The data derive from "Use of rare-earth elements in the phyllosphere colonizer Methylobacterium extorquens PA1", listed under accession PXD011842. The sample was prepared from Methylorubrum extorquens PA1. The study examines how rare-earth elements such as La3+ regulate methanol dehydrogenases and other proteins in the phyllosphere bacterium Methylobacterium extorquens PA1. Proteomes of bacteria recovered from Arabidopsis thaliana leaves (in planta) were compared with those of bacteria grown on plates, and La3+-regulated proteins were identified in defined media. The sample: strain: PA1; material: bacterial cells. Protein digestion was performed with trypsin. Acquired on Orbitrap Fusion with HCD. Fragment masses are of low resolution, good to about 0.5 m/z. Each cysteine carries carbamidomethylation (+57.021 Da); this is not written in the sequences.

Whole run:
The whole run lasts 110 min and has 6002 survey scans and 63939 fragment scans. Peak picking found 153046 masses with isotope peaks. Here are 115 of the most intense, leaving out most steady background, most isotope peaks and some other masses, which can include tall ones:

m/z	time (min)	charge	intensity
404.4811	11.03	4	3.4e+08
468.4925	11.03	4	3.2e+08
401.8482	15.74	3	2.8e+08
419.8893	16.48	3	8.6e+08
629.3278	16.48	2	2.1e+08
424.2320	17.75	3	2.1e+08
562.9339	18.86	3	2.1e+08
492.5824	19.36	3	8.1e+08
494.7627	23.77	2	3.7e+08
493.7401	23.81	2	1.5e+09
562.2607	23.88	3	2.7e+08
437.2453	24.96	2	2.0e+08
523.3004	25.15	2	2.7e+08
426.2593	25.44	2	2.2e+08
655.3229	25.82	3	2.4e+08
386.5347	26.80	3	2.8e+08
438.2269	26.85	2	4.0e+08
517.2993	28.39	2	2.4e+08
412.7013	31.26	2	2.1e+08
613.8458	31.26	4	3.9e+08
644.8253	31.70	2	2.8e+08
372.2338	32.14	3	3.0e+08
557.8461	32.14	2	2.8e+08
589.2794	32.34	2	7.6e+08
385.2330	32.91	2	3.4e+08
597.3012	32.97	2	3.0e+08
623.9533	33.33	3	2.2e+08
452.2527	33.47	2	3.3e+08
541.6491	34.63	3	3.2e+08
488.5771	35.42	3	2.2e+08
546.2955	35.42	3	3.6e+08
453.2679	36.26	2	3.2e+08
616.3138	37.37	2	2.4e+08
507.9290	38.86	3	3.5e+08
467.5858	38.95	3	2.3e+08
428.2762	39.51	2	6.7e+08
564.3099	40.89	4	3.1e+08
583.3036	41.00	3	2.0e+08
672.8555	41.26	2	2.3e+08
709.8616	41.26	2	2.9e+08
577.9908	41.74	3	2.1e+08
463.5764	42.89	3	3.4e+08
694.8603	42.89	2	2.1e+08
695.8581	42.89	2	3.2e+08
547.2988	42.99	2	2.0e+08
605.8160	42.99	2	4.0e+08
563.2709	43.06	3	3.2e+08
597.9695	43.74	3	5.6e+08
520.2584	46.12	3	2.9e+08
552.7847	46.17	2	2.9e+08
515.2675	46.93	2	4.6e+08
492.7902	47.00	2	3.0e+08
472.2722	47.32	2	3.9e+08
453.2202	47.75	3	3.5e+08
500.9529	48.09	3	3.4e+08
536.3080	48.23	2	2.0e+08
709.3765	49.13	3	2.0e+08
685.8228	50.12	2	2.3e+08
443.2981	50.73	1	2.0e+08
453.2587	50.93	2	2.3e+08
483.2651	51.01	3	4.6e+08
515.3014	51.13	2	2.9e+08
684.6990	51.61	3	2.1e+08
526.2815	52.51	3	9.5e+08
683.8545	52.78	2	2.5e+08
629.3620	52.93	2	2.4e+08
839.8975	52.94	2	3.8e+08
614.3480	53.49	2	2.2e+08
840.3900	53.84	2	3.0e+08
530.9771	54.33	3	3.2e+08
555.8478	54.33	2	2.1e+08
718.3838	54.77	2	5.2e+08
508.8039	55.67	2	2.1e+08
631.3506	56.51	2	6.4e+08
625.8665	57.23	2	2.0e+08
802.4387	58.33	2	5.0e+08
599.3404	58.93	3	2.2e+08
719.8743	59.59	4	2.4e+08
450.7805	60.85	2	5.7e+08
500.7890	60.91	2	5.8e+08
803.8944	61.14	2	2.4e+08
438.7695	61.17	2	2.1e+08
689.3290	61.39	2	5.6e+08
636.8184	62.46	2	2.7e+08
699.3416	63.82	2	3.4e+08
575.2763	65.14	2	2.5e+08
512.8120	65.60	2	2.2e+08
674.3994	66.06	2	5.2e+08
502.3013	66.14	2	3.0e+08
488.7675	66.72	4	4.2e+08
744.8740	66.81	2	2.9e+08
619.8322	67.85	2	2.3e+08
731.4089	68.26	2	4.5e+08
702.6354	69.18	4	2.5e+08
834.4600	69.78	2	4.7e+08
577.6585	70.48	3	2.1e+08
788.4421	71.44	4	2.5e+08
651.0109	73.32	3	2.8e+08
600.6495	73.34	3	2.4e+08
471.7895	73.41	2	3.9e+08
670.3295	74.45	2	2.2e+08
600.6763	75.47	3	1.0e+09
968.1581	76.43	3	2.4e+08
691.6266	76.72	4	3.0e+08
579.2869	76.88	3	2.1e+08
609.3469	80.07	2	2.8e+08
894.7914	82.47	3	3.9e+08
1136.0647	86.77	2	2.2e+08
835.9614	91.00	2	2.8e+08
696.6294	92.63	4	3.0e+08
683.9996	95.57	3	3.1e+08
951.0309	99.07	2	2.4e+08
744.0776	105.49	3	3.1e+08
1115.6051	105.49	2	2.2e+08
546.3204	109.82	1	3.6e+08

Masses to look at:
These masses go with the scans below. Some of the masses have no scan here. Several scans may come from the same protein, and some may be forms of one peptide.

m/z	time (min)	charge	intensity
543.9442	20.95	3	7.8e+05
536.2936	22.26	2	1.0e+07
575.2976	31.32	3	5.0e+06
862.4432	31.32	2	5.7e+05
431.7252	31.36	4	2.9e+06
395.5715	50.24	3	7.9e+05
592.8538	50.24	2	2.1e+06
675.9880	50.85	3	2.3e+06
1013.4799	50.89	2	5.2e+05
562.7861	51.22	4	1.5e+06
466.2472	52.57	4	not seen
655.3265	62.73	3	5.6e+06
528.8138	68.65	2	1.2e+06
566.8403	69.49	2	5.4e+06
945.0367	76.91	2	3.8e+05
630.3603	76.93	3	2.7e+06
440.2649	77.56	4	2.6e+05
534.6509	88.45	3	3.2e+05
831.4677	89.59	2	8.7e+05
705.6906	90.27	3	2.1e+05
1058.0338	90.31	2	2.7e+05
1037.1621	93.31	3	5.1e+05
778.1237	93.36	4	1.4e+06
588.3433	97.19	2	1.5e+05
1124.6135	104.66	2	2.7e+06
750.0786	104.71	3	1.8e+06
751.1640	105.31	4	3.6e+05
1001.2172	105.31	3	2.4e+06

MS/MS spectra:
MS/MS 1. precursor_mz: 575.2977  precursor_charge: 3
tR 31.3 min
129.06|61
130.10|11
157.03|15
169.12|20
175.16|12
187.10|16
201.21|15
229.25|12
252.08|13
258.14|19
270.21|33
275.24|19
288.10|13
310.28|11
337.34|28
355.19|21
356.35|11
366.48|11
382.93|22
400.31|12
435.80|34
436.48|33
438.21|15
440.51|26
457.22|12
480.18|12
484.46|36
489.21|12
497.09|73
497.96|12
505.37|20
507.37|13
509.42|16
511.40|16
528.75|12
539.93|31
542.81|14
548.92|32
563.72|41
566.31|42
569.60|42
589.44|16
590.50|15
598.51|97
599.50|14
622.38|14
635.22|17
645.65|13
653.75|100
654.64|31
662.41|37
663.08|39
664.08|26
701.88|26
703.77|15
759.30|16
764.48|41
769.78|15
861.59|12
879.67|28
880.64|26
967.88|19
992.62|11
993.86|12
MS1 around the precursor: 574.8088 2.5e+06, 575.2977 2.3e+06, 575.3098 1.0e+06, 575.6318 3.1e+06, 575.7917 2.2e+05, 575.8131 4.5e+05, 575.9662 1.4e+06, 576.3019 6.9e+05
Proposed peptides:
  EGTLQVEHAHLAYQK: 0.99
Source protein: GTPase HflX (hflX, A0A2N9AQC5, Methylorubrum extorquens)
Interpreted peaks:
ion	m/z
y(2)	275.24
y(3)	438.21
y(4)	509.42
y(5)	622.38
y(6)	759.30
y(8)^2+	484.46
y(9)^2+	548.92
y(9)^3+	366.48
y(10)^2+	598.51
y(11)^2+	662.41
y(13)^2+	769.78
b(2)	187.10
b(3)	288.10
y(1)-H2O	129.06
y(2)-NH3	258.14
b(2)-H2O	169.12
b(10)-H2O^2+	542.81
precursor-H2O^3+	569.60

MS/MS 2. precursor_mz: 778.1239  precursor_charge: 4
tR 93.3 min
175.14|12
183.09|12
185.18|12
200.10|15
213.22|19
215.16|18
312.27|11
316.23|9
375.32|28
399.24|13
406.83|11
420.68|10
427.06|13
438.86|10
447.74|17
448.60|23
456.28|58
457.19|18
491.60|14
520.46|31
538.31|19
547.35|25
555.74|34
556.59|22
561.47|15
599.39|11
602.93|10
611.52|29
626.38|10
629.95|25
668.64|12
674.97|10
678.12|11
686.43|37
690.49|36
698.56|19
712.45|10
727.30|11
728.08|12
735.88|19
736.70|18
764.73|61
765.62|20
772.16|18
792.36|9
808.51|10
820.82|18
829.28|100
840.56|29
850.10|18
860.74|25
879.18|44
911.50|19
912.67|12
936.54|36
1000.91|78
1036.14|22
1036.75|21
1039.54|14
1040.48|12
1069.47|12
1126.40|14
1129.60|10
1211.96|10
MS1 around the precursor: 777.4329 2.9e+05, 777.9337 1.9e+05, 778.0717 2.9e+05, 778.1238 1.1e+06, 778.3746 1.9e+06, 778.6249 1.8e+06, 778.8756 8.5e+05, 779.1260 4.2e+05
Proposed peptides:
  DVSHGDTQAQAEDVEGVLRELGIEADAER: 0.99
Source protein: GTPase HflX (hflX, A0A2N9AQC5, Methylorubrum extorquens)
Interpreted peaks:
ion	m/z
y(1)	175.14
y(3)	375.32
y(5)	561.47
y(6)	690.49
y(8)	860.74
y(11)^2+	629.95
y(12)^2+	686.43
y(14)^2+	764.73
y(15)^2+	829.28
y(18)^2+	1000.91
y(19)^2+	1036.14
b(2)	215.16
b(6)	611.52
b(7)	712.45
b(8)	840.56
b(9)	911.50
b(9)^2+	456.28
b(10)	1039.54
b(10)^2+	520.46
b(11)^2+	555.74
b(13)^2+	678.12
b(20)^2+	1069.47
b(16)^2+ or y(15)-NH3^2+	820.82
b(9) isotope	912.67

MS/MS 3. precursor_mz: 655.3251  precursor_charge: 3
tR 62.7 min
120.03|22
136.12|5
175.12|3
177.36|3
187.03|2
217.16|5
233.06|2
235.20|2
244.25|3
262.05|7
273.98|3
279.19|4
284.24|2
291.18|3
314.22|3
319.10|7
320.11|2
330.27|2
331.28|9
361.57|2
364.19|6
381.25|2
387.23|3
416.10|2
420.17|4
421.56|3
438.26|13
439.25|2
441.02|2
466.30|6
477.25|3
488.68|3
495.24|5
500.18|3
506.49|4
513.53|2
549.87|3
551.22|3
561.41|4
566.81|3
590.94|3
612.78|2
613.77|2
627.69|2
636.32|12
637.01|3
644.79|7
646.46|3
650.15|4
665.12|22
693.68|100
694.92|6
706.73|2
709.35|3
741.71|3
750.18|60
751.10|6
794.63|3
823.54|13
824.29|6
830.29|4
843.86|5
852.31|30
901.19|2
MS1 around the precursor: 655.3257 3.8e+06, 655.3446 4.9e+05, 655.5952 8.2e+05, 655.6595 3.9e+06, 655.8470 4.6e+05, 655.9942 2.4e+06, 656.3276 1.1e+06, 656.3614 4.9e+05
Proposed peptides:
  GGFGFLGGPGETQIEADRR: 0.99
Source protein: GTPase HflX (hflX, A0A2N9AQC5, Methylorubrum extorquens)
Interpreted peaks:
ion	m/z
y(1)	175.12
y(2)	331.28
y(5)	646.46
y(12)^2+	665.12
y(13)^2+	693.68
y(14)^2+	750.18
y(15)^2+	823.54
y(16)^2+	852.31
b(3)	262.05
b(4)	319.10
b(5)	466.30
b(7) or y(11)^2+	636.32
immonium F	120.03

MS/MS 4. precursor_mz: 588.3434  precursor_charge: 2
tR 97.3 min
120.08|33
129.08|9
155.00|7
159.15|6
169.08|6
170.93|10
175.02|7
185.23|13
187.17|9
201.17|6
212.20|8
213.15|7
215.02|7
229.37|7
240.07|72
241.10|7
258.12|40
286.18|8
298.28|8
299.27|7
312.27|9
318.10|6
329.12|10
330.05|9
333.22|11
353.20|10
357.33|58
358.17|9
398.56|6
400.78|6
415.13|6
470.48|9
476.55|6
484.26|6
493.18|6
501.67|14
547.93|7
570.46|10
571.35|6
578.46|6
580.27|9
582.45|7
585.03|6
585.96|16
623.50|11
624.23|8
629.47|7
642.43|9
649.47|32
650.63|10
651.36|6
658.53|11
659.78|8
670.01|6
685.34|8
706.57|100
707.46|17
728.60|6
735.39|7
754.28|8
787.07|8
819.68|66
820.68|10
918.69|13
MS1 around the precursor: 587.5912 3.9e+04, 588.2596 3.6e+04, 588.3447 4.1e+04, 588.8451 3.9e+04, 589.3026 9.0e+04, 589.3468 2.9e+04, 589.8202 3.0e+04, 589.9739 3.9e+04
Proposed peptides:
  (+43.01)-TLVLGPYLTR: 0.85
  none of these: 0.15
Source protein: GTPase HflX (hflX, A0A2N9AQC5, Methylorubrum extorquens)
Interpreted peaks:
ion	m/z
y(5)	649.47
y(6)	706.57
y(7)	819.68
y(8)	918.69
b(2)	258.12
b(3)	357.33
b(4)	470.48
b(3) isotope	358.17
y(5) isotope	650.63
y(6) isotope	707.46
y(7) isotope	820.68

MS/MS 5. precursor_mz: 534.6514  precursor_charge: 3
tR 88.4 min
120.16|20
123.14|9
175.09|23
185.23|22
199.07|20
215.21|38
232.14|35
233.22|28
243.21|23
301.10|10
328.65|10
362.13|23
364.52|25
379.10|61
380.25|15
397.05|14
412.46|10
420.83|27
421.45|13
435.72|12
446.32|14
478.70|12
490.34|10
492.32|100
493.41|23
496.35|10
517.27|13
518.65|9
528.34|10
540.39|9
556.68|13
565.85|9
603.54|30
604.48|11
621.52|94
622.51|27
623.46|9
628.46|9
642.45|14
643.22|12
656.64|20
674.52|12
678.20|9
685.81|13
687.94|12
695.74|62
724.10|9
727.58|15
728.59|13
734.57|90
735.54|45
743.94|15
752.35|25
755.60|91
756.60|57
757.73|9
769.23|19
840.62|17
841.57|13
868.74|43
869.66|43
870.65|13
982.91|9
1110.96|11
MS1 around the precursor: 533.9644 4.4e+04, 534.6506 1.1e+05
Proposed peptides:
  VIDRTGLILEIFGR: 0.99
Source protein: GTPase HflX (hflX, A0A2N9AQC5, Methylorubrum extorquens)
Interpreted peaks:
ion	m/z
y(1)	175.09
y(2)	232.14
y(3)	379.10
y(4)	492.32
y(5)	621.52
y(6)	734.57
y(12)^2+	695.74
y(13)^2+	752.35
b(6)	642.45
b(7)	755.60
b(8)	868.74
y(2)-NH3	215.21
a(2)	185.23
b(11)-H2O^2+ or y(5)-H2O	603.54
immonium F	120.16
y(3) isotope	380.25
y(4) isotope	493.41
y(5) isotope	622.51
y(6) isotope	735.54
b(7) isotope	756.60

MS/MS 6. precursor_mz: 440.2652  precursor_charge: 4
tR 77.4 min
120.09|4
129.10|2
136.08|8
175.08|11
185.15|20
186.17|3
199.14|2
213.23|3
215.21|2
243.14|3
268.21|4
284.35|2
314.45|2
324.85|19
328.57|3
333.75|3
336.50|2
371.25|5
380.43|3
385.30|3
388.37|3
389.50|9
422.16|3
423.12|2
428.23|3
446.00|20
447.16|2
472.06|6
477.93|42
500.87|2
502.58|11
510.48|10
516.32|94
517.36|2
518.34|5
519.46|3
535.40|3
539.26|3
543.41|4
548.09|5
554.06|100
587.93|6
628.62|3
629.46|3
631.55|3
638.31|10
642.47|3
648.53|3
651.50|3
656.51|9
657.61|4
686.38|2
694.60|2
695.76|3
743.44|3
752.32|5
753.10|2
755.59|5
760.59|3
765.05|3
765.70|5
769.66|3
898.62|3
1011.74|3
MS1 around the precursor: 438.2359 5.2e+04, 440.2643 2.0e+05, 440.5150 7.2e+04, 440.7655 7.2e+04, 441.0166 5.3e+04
Relative to scan 5, the neutral mass is about 156.10 Da heavier. The peaks in common include scan 5's b(6) and y(1). Shifted by that mass: that scan's y(2) to 388.37 (y(3) here), y(3) to 535.40 (y(4) here), y(4) to 648.53 (y(5) here).
Proposed peptides:
  VIDRTGLILEIFGRR: 0.99
Source protein: GTPase HflX (hflX, A0A2N9AQC5, Methylorubrum extorquens)
Interpreted peaks:
ion	m/z
y(1)	175.08
y(3)	388.37
y(4)	535.40
y(5)	648.53
y(5)^2+	324.85
y(6)^2+	389.50
y(7)^2+	446.00
y(8)^2+	502.58
y(11)^2+	638.31
y(12)^3+	477.93
y(13)^3+	516.32
y(14)^3+	554.06
b(2)	213.23
b(6)	642.47
a(2)	185.15
immonium F	120.09

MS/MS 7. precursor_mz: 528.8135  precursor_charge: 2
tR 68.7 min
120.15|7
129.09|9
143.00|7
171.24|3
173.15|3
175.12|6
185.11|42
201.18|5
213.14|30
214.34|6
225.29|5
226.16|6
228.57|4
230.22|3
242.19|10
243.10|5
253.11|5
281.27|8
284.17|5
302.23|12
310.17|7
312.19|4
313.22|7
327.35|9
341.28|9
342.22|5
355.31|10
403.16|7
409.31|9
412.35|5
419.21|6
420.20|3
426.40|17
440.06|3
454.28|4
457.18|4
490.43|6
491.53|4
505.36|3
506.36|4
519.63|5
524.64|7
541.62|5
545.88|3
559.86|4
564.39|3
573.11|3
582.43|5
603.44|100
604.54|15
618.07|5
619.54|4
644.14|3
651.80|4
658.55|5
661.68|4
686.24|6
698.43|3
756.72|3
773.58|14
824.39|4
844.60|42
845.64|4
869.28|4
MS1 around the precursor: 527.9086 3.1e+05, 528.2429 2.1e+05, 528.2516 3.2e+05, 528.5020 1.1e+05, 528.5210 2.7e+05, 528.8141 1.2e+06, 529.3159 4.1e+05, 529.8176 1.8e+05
Proposed peptides:
  VLAGLPFSPR: 0.99
Source protein: Glycosyl transferase (KEC54_10050, A0AAX3WKC8, Methylorubrum extorquens)
Interpreted peaks:
ion	m/z
y(1)	175.12
y(4)	506.36
y(5)	603.44
y(5)^2+	302.23
y(7)	773.58
y(8)	844.60
b(2)	213.14
b(4)	341.28
a(2)	185.11
a(5)	426.40
immonium F	120.15
y(5) isotope	604.54
y(8) isotope	845.64

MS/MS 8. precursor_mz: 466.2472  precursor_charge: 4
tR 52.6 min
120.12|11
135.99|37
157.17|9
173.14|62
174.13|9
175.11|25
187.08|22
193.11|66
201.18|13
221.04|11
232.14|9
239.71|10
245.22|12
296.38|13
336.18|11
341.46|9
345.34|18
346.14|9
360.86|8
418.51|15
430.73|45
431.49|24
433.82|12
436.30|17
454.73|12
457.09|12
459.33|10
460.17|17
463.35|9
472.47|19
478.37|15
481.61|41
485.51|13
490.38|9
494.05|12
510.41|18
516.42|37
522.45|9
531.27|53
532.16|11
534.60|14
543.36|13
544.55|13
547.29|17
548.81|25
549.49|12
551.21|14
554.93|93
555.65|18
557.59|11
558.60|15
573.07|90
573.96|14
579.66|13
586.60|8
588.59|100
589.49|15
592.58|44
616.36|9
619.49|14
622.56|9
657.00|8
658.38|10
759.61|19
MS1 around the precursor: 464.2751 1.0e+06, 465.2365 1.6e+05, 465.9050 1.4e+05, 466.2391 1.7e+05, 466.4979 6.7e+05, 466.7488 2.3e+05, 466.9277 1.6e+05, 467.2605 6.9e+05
Proposed peptides:
  SLDRFVGTARPDMALGR: 0.99
Source protein: Glycosyl transferase (KEC54_10050, A0AAX3WKC8, Methylorubrum extorquens)
Interpreted peaks:
ion	m/z
y(1)	175.11
y(2)	232.14
y(3)	345.34
y(5)	547.29
y(9)^2+	494.05
y(11)^2+	573.07
y(12)^2+	622.56
y(14)^3+	516.42
y(15)^3+	554.93
b(2)	201.18
b(4)	472.47
b(5)	619.49
b(12)^2+	658.38
y(1)-H2O	157.17
a(2)	173.14
y(7) or b(14)^2+	759.61
immonium F	120.12

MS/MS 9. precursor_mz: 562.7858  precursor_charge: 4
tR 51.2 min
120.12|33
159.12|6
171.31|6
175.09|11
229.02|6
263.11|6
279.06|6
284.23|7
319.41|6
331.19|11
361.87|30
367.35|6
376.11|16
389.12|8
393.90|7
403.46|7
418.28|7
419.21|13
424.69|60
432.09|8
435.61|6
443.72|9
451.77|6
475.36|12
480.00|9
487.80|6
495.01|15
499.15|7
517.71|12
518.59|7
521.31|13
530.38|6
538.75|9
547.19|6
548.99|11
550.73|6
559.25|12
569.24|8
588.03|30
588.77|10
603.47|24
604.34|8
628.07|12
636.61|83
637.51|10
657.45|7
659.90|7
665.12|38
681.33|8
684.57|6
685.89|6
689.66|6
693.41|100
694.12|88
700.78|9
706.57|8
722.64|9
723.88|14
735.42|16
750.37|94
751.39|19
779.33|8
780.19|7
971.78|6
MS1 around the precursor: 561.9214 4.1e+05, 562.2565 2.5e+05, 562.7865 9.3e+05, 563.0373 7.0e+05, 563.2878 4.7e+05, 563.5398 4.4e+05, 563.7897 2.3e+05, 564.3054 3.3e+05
Relative to scan 3, the neutral mass is about 284.16 Da heavier. The peaks in common include that scan's y(1), y(2), y(12)^2+ and y(13)^2+. Moved by the same mass: scan 3's b(5) to 750.37 (b(7) here).
Proposed peptides:
  QRGGFGFLGGPGETQIEADRR: 0.98
Source protein: GTPase HflX (hflX, A0A2N9AQC5, Methylorubrum extorquens)
Interpreted peaks:
ion	m/z
y(1)	175.09
y(2)	331.19
y(9)^2+	559.25
y(10)^2+	588.03
y(11)^3+	424.69
y(12)^2+	665.12
y(12)^3+	443.72
y(13)^2+	693.41
b(7)	750.37
b(14)^2+	681.33
y(11)^2+ or y(18)^3+	636.61
immonium F	120.12
b(7) isotope	751.39

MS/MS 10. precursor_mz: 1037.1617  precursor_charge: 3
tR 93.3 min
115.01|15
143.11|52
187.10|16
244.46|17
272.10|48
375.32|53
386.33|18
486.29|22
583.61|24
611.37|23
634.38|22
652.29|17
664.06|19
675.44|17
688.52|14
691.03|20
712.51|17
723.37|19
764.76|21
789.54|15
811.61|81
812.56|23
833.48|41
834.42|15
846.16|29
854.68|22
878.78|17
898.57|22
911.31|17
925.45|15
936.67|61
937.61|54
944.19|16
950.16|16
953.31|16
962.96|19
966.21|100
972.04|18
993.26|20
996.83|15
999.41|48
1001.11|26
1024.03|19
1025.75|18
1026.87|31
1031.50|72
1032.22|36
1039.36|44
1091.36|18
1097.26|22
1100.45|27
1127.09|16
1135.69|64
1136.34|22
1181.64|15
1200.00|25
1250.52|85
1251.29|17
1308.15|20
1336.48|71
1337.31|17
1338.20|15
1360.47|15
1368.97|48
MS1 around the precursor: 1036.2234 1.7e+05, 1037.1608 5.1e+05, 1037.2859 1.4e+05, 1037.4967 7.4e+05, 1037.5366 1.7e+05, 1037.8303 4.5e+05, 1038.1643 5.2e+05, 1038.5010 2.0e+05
Same neutral mass as scan 2, at another charge and at about the same time. Shared peaks include scan 2's b(6), b(7), b(9), b(10), y(3) and y(14)^2+.
Proposed peptides:
  DVSHGDTQAQAEDVEGVLRELGIEADAER: 0.90
Source protein: GTPase HflX (hflX, A0A2N9AQC5, Methylorubrum extorquens)
Interpreted peaks:
ion	m/z
y(3)	375.32
y(14)^2+	764.76
y(16)^2+	878.78
y(20)^2+	1100.45
y(21)^2+	1135.69
y(22)^2+	1200.00
y(23)^2+	1250.52
y(25)^2+	1336.48
y(27)^3+	966.21
b(6)	611.37
b(7)	712.51
b(9)	911.31
b(10)	1039.36
y(20)-H2O^2+	1091.36
b(16)-H2O^2+	811.61
a(2)	187.10
precursor-H2O^3+	1031.50

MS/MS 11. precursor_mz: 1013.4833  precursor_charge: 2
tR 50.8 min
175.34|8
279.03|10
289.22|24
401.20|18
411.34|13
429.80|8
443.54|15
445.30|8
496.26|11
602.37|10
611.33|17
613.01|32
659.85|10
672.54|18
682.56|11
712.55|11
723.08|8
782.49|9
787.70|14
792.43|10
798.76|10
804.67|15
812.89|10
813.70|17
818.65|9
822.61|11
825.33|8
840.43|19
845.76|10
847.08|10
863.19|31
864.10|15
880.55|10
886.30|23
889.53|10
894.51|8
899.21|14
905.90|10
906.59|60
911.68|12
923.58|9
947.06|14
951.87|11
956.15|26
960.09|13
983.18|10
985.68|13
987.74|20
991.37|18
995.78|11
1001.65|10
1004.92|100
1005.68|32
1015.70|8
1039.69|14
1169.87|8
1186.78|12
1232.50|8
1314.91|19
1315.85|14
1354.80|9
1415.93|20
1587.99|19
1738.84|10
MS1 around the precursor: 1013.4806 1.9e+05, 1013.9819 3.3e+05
Relative to scan 10, this peptide measures about 1083.51 Da lighter. Recurring here: scan 10's b(6), b(7), b(9) and b(10).
Proposed peptides:
  DVSHGDTQAQAEDVEGVLR: 0.90
Source protein: GTPase HflX (hflX, A0A2N9AQC5, Methylorubrum extorquens)
Interpreted peaks:
ion	m/z
y(1)	175.34
y(6)	672.54
y(7)	787.70
y(9)	987.74
y(11)	1186.78
y(12)	1314.91
y(13)	1415.93
y(15)	1587.99
y(16)^2+	863.19
y(17)^2+	906.59
y(18)^2+	956.15
b(6)	611.33
b(7)	712.55
b(8)	840.43
b(9)	911.68
b(10)	1039.69
b(13)	1354.80
b(17)	1738.84
y(11)-NH3	1169.87
b(8)-H2O	822.61
b(9)-NH3	894.51
a(4)	411.34
precursor-H2O^2+	1004.92
y(12) isotope	1315.85

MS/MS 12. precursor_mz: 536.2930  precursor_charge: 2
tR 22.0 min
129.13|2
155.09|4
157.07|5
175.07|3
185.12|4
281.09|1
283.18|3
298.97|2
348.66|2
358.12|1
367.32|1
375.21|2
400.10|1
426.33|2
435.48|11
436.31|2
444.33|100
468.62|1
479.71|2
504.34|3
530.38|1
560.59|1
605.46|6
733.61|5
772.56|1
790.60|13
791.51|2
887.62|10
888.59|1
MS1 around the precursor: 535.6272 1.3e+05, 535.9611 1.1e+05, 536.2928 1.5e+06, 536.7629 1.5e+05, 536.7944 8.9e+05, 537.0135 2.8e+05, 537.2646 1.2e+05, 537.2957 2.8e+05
Proposed peptides:
  LAPGQTETVR: 0.99
Source protein: GTPase HflX (hflX, A0A2N9AQC5, Methylorubrum extorquens)
Interpreted peaks:
ion	m/z
y(1)	175.07
y(3)	375.21
y(4)	504.34
y(5)	605.46
y(6)	733.61
y(7)	790.60
y(8)	887.62
y(8)^2+	444.33
y(9)^2+	479.71
b(2)	185.12
y(8)-H2O^2+	435.48
y(7) isotope	791.51
y(8) isotope	888.59

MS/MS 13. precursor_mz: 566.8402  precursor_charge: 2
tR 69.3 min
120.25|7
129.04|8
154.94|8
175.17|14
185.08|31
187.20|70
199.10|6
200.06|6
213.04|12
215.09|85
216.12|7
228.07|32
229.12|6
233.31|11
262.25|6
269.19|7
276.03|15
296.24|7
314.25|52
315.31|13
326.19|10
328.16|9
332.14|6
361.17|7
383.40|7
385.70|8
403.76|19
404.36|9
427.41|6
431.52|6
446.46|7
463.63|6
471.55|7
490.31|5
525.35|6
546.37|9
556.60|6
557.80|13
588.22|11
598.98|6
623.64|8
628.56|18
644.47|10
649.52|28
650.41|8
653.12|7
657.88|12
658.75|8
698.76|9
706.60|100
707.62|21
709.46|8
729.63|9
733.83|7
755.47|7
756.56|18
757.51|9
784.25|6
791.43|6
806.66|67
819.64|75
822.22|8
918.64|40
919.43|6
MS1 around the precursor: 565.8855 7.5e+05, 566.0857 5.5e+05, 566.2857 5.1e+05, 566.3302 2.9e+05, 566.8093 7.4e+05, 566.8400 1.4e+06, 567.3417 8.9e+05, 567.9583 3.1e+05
Against scan 4, this peptide measures about 43.01 Da lighter. The peaks in common include scan 4's y(5), y(6), y(7) and y(8). Moved by the same mass: scan 4's b(2) to 215.09, b(3) to 314.25, b(4) to 427.41.
Proposed peptides:
  TLVLGPYLTR: 0.99
Source protein: GTPase HflX (hflX, A0A2N9AQC5, Methylorubrum extorquens)
Interpreted peaks:
ion	m/z
y(1)	175.17
y(2)	276.03
y(5)	649.52
y(6)	706.60
y(7)	819.64
y(8)	918.64
b(2)	215.09
b(3)	314.25
b(4)	427.41
b(3)-H2O	296.24
a(2)	187.20
precursor-H2O^2+	557.80
y(5) isotope	650.41
y(6) isotope	707.62

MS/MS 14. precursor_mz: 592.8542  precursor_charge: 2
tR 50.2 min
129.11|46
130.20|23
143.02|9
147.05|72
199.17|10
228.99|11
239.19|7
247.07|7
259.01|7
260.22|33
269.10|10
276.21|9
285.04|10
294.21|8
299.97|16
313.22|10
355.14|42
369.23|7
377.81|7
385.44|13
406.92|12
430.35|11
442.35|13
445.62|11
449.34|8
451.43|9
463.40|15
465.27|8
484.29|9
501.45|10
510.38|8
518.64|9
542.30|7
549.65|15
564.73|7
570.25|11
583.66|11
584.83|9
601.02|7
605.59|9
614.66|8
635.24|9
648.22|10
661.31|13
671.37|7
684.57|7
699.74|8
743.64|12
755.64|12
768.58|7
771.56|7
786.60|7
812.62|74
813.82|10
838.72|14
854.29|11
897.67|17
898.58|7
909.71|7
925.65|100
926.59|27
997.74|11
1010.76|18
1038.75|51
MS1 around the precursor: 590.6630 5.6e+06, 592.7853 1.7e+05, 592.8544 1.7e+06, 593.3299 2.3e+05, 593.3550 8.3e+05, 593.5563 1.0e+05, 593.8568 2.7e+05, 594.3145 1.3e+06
Proposed peptides:
  GRVEEIAGLIK: 0.99
Source protein: GTPase HflX (hflX, A0A2N9AQC5, Methylorubrum extorquens)
Interpreted peaks:
ion	m/z
y(1)	147.05
y(2)	260.22
y(4)	430.35
y(5)	501.45
y(6)	614.66
y(7)	743.64
y(10)^2+	564.73
b(3)	313.22
b(4)	442.35
b(6)	684.57
b(7)	755.64
b(8)	812.62
b(9)	925.65
b(10)	1038.75
y(1)-H2O	129.11
b(8) isotope	813.82
b(9) isotope	926.59

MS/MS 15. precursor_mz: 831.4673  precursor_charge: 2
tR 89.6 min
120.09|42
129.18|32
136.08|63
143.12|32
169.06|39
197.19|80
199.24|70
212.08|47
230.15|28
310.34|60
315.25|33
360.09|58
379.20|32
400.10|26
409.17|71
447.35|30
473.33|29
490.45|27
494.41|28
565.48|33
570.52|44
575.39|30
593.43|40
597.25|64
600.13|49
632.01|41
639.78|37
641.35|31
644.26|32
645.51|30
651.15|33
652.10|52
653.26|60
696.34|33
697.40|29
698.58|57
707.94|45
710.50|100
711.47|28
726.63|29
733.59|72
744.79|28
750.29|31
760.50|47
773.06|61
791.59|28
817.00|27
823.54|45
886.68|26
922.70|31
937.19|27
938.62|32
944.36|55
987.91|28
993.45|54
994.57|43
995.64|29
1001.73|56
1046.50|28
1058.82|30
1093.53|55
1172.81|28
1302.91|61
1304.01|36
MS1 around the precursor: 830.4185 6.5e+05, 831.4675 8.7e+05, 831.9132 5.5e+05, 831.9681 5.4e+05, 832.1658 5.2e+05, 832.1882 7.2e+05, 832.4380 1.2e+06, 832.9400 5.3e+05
Proposed peptides:
  VPYPIVALVGYTNAGK: 0.99
Source protein: GTPase HflX (hflX, A0A2N9AQC5, Methylorubrum extorquens)
Interpreted peaks:
ion	m/z
y(5)	490.45
y(6)	653.26
y(7)	710.50
y(9)	922.70
y(10)	993.45
y(13)	1302.91
y(13)^2+	652.10
y(14)^2+	733.59
b(2)	197.19
b(3)	360.09
b(5)	570.52
b(11)	1172.81
y(1)-H2O	129.18
y(5)-NH3	473.33
y(8)-H2O	791.59
a(2)	169.06
immonium Y	136.08
y(7) isotope	711.47
y(10) isotope	994.57
y(13) isotope	1304.01

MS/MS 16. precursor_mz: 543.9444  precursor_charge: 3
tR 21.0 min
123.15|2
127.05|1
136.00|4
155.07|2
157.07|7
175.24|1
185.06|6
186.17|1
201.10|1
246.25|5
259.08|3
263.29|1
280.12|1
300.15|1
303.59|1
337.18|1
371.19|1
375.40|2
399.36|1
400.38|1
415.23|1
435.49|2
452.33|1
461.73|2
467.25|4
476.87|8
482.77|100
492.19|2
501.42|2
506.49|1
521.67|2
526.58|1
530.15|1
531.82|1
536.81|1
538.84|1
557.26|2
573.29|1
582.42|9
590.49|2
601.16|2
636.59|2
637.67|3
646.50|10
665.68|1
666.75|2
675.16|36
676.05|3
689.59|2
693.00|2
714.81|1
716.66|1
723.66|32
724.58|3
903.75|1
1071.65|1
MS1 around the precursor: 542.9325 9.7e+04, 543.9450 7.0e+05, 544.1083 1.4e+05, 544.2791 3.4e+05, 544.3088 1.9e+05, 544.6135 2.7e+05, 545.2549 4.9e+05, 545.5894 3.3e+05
Proposed peptides:
  LAPGQTETVRSDEAR: 0.99
Source protein: GTPase HflX (hflX, A0A2N9AQC5, Methylorubrum extorquens)
Interpreted peaks:
ion	m/z
y(2)	246.25
y(10)^2+	582.42
y(11)^2+	646.50
y(12)^2+	675.16
y(13)^2+	723.66
y(13)^3+	482.77
b(2)	185.06
y(13)-H2O^3+	476.87

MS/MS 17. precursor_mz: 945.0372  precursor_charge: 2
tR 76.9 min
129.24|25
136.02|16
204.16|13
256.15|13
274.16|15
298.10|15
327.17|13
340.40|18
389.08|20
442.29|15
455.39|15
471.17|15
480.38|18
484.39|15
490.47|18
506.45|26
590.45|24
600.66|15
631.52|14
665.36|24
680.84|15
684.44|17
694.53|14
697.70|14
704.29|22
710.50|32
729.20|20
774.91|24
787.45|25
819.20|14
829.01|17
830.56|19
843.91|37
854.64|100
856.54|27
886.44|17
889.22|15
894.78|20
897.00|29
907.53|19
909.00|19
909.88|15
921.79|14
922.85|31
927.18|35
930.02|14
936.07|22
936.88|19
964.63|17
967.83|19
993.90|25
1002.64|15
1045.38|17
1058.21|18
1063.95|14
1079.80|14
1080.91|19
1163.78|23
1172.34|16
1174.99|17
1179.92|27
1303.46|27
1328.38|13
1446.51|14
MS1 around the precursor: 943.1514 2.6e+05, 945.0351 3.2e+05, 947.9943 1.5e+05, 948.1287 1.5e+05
Against scan 15, the neutral mass is about 227.14 Da heavier. The peaks in common include that scan's y(5), y(7), y(9) and y(10).
Proposed peptides:
  ARVPYPIVALVGYTNAGK: 0.99
Source protein: GTPase HflX (hflX, A0A2N9AQC5, Methylorubrum extorquens)
Interpreted peaks:
ion	m/z
y(2)	204.16
y(5)	490.47
y(7)	710.50
y(9)	922.85
y(10)	993.90
b(6)	684.44
b(8)	897.00
b(9)	967.83
b(10)	1080.91
b(11)	1179.92
b(16)^2+	843.91
y(1)-H2O	129.24
b(10)-NH3	1063.95
precursor-H2O^2+	936.07

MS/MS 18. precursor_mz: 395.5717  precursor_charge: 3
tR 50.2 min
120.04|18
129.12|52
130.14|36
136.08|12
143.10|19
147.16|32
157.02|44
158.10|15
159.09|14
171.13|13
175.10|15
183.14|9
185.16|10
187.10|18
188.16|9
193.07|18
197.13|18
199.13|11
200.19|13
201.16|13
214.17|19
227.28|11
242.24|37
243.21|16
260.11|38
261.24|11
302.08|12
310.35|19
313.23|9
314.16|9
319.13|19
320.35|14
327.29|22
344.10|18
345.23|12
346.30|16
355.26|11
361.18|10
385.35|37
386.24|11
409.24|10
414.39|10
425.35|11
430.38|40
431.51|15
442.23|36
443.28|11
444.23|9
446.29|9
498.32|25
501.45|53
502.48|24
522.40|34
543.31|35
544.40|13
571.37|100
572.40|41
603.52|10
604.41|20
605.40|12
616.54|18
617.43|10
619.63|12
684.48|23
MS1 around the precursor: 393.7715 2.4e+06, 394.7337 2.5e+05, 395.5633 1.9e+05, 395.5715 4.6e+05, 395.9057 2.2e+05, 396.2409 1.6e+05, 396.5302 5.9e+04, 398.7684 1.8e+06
The same neutral mass as scan 14, at another charge and at about the same time. Recurring here: that scan's b(3), b(4), b(6), y(1), y(2), y(4) and y(5).
Proposed peptides:
  GRVEEIAGLIK: 0.99
Source protein: GTPase HflX (hflX, A0A2N9AQC5, Methylorubrum extorquens)
Interpreted peaks:
ion	m/z
y(1)	147.16
y(2)	260.11
y(4)	430.38
y(5)	501.45
b(2)	214.17
b(3)	313.23
b(4)	442.23
b(5)	571.37
b(6)	684.48
y(1)-H2O	129.12
y(2)-H2O	242.24
b(2)-NH3	197.13
y(4) isotope	431.51
b(4) isotope	443.28
y(5) isotope	502.48
b(5) isotope	572.40

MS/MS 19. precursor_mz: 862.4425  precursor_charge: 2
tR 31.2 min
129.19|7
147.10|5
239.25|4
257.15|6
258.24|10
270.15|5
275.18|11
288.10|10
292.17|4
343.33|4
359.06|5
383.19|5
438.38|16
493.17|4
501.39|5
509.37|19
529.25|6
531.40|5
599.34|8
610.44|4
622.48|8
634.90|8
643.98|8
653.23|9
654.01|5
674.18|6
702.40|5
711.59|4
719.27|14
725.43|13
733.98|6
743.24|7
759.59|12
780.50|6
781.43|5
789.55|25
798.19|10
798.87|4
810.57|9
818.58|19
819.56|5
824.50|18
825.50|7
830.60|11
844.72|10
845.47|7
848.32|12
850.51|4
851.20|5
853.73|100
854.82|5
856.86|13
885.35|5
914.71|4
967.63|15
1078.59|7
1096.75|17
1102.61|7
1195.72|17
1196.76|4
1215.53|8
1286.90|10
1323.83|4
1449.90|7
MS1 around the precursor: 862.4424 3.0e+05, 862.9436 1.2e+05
The same neutral mass as scan 1, in a different charge state and at about the same time. The peaks in common include scan 1's b(3), y(2), y(3), y(4), y(5) and y(6).
Proposed peptides:
  EGTLQVEHAHLAYQK: 0.99
Source protein: GTPase HflX (hflX, A0A2N9AQC5, Methylorubrum extorquens)
Interpreted peaks:
ion	m/z
y(1)	147.10
y(2)	275.18
y(3)	438.38
y(4)	509.37
y(5)	622.48
y(6)	759.59
y(7)	830.60
y(8)	967.63
y(9)	1096.75
y(10)	1195.72
y(11)	1323.83
y(12)^2+	719.27
y(14)^2+	798.19
b(3)	288.10
b(5)	529.25
b(10)	1102.61
b(12)	1286.90
b(12)^2+	643.98
b(13)	1449.90
b(13)^2+	725.43
y(1)-H2O	129.19
y(2)-NH3	258.24
y(9)-H2O	1078.59
b(3)-H2O	270.15
b(4)-H2O	383.19
b(6)-H2O	610.44
a(5)	501.39
precursor-H2O^2+	853.73
y(10) isotope	1196.76

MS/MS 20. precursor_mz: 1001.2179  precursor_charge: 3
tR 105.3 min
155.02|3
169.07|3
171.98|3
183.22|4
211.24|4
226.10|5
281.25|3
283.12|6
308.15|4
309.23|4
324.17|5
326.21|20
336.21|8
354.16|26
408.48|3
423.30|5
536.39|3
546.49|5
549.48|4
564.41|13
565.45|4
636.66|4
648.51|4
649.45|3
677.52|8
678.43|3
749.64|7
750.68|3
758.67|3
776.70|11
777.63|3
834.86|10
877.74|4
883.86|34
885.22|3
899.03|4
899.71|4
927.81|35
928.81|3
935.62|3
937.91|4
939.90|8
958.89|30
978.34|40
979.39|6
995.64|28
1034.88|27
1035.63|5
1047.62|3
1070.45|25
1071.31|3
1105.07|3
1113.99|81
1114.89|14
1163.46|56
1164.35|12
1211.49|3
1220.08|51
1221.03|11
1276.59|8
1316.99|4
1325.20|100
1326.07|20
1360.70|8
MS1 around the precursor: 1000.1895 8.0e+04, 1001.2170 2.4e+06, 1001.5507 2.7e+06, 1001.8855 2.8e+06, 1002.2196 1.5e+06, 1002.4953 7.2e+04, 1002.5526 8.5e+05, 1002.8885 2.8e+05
Proposed peptides:
  GAGPAPILVSALTGEGLPELTERIEGQVAR: 0.99
Source protein: GTPase HflX (hflX, A0A2N9AQC5, Methylorubrum extorquens)
Interpreted peaks:
ion	m/z
y(11)^2+	636.66
y(13)^2+	749.64
y(15)^2+	834.86
y(16)^2+	899.03
y(17)^2+	927.81
y(18)^2+	978.34
y(19)^2+	1034.88
y(20)^2+	1070.45
y(21)^2+	1113.99
y(22)^2+	1163.46
y(23)^2+	1220.08
y(24)^2+	1276.59
y(25)^2+	1325.20
y(25)^3+	883.86
y(27)^3+	939.90
y(28)^3+	958.89
b(4)	283.12
b(5)	354.16
b(7)	564.41
b(8)	677.52
b(9)	776.70
b(12)	1047.62
b(5)-H2O	336.21
b(7)-H2O	546.49
b(9)-H2O	758.67
a(5)	326.21
precursor-H2O^3+	995.64
b(7) isotope	565.45
b(8) isotope	678.43
b(9) isotope	777.63

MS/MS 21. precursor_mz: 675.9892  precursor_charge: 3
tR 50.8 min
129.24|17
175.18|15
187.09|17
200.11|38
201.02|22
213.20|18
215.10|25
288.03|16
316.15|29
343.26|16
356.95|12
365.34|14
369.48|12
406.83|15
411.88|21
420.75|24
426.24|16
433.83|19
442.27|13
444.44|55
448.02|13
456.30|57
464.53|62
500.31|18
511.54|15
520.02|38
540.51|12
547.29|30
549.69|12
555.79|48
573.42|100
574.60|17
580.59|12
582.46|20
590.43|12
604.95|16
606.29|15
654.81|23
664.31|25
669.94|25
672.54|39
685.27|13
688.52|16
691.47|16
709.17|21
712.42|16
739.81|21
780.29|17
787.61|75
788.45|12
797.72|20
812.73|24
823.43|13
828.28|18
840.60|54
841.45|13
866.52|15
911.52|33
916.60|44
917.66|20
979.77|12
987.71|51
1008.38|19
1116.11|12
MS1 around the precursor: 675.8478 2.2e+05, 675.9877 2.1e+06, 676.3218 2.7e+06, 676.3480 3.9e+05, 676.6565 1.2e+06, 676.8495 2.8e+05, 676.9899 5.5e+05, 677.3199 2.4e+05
Same neutral mass as scan 11, at another charge and at about the same time. The peaks in common include scan 11's b(7), b(8), b(9), y(1), y(6), y(7) and y(9).
Proposed peptides:
  DVSHGDTQAQAEDVEGVLR: 0.99
Source protein: GTPase HflX (hflX, A0A2N9AQC5, Methylorubrum extorquens)
Interpreted peaks:
ion	m/z
y(1)	175.18
y(4)	444.44
y(5)	573.42
y(6)	672.54
y(7)	787.61
y(8)	916.60
y(9)	987.71
b(7)	712.42
b(7)^2+	356.95
b(8)	840.60
b(8)^2+	420.75
b(9)	911.52
b(9)^2+	456.30
b(11)^2+	555.79
b(8)-NH3	823.43
b(10)-H2O^2+	511.54
y(5) isotope	574.60
y(7) isotope	788.45
b(8) isotope	841.45
y(8) isotope	917.66

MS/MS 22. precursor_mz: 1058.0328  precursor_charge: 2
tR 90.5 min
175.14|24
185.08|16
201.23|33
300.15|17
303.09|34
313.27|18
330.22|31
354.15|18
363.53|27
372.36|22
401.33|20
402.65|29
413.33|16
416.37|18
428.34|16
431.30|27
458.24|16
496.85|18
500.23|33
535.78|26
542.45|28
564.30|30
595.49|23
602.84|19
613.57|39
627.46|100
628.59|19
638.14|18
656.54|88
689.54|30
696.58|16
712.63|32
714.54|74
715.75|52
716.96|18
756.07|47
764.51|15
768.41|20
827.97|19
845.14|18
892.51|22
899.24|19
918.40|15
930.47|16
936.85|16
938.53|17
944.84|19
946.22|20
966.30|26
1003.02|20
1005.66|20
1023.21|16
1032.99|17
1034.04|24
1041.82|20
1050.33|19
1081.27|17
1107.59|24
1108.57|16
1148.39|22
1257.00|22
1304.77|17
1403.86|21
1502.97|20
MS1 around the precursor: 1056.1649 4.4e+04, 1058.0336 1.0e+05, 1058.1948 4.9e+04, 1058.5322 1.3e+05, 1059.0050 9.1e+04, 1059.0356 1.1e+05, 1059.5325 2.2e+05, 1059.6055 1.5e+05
Proposed peptides:
  AEEIGLVVMDCALSPVQQR: 0.99
Source protein: GTPase HflX (hflX, A0A2N9AQC5, Methylorubrum extorquens)
Interpreted peaks:
ion	m/z
y(1)	175.14
y(2)	303.09
y(3)	431.30
y(5)	627.46
y(6)	714.54
y(11)	1304.77
y(12)	1403.86
y(13)	1502.97
b(2)	201.23
b(3)	330.22
b(5)	500.23
b(6)	613.57
b(7)	712.63
y(3)-H2O	413.33
b(6)-H2O	595.49
y(5) isotope	628.59

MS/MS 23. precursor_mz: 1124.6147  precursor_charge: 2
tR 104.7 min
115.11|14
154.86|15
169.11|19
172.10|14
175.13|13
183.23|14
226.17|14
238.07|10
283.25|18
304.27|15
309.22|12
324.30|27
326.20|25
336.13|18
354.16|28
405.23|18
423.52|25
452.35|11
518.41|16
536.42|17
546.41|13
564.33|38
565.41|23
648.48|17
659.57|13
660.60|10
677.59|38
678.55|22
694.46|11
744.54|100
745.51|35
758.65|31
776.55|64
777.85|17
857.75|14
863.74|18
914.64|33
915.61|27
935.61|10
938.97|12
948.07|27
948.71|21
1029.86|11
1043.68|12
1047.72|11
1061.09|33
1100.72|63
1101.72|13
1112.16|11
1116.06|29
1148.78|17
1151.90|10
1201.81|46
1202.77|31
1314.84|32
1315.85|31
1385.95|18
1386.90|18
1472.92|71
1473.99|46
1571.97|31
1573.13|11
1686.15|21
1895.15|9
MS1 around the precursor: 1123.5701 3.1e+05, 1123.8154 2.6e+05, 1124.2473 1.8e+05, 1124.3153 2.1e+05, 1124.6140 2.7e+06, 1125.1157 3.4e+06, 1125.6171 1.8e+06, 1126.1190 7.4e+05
Relative to scan 20, this peptide measures about 753.42 Da lighter. The peaks in common include scan 20's b(4), b(7), b(8), b(9) and b(12). Moved by the same mass, divided by the ion's charge: scan 20's y(25)^2+ to 948.07 (y(18)^2+ here).
Proposed peptides:
  GAGPAPILVSALTGEGLPELTER: 0.99
Source protein: GTPase HflX (hflX, A0A2N9AQC5, Methylorubrum extorquens)
Interpreted peaks:
ion	m/z
y(1)	175.13
y(2)	304.27
y(3)	405.23
y(4)	518.41
y(6)	744.54
y(7)	857.75
y(8)	914.64
y(9)	1043.68
y(10)	1100.72
y(11)	1201.81
y(12)	1314.84
y(13)	1385.95
y(14)	1472.92
y(15)	1571.97
y(18)	1895.15
y(18)^2+	948.07
b(4)	283.25
b(7)	564.33
b(8)	677.59
b(9)	776.55
b(10)	863.74
b(12)	1047.72
b(13)	1148.78
b(7)-H2O	546.41
b(8)-H2O	659.57
b(9)-H2O	758.65
a(7)	536.42
precursor-H2O^2+	1116.06
b(8) isotope	678.55
y(6) isotope	745.51
y(10) isotope	1101.72
y(11) isotope	1202.77
y(12) isotope	1315.85
y(13) isotope	1386.90
y(14) isotope	1473.99
y(15) isotope	1573.13

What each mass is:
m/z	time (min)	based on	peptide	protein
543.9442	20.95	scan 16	LAPGQTETVRSDEAR	hflX
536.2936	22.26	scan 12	LAPGQTETVR	hflX
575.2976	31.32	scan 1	EGTLQVEHAHLAYQK	hflX
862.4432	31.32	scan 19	EGTLQVEHAHLAYQK	hflX
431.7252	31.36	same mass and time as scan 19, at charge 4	EGTLQVEHAHLAYQK	hflX
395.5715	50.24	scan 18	GRVEEIAGLIK	hflX
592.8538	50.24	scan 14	GRVEEIAGLIK	hflX
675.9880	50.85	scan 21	DVSHGDTQAQAEDVEGVLR	hflX
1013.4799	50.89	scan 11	DVSHGDTQAQAEDVEGVLR	hflX
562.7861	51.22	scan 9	QRGGFGFLGGPGETQIEADRR	hflX
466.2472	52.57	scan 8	SLDRFVGTARPDMALGR	Glycosyl transferase (A0AAX3WKC8)
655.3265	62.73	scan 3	GGFGFLGGPGETQIEADRR	hflX
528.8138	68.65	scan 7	VLAGLPFSPR	Glycosyl transferase (A0AAX3WKC8)
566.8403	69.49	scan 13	TLVLGPYLTR	hflX
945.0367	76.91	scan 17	ARVPYPIVALVGYTNAGK	hflX
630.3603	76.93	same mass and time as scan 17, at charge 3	ARVPYPIVALVGYTNAGK	hflX
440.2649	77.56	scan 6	VIDRTGLILEIFGRR	hflX
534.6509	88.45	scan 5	VIDRTGLILEIFGR	hflX
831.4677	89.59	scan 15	VPYPIVALVGYTNAGK	hflX
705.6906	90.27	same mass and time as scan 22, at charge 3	AEEIGLVVMDCALSPVQQR	hflX
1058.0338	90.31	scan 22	AEEIGLVVMDCALSPVQQR	hflX
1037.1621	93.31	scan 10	DVSHGDTQAQAEDVEGVLRELGIEADAER	hflX
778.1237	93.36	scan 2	DVSHGDTQAQAEDVEGVLRELGIEADAER	hflX
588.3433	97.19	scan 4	(+43.01)-TLVLGPYLTR	hflX
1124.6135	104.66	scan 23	GAGPAPILVSALTGEGLPELTER	hflX
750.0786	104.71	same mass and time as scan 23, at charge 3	GAGPAPILVSALTGEGLPELTER	hflX
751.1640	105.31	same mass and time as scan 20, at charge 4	GAGPAPILVSALTGEGLPELTERIEGQVAR	hflX
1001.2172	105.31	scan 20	GAGPAPILVSALTGEGLPELTERIEGQVAR	hflX

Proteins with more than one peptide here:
- Scans 1, 2, 3, 4, 5, 6, 9, 10, 11, 12, 13, 14, 15, 16, 17, 18, 19, 20, 21, 22 and 23: 16 peptides of GTPase HflX (hflX, A0A2N9AQC5, Methylorubrum extorquens). These scans cover residues 28-37, 42-56, 91-120, 130-144, 149-163, 176-196, 224-241, 316-344 and 372-401 of its 471 residues.
- Scans 7 and 8: 2 peptides of Glycosyl transferase (KEC54_10050, A0AAX3WKC8, Methylorubrum extorquens). These scans cover residues 99-115 and 151-160 of its 173 residues.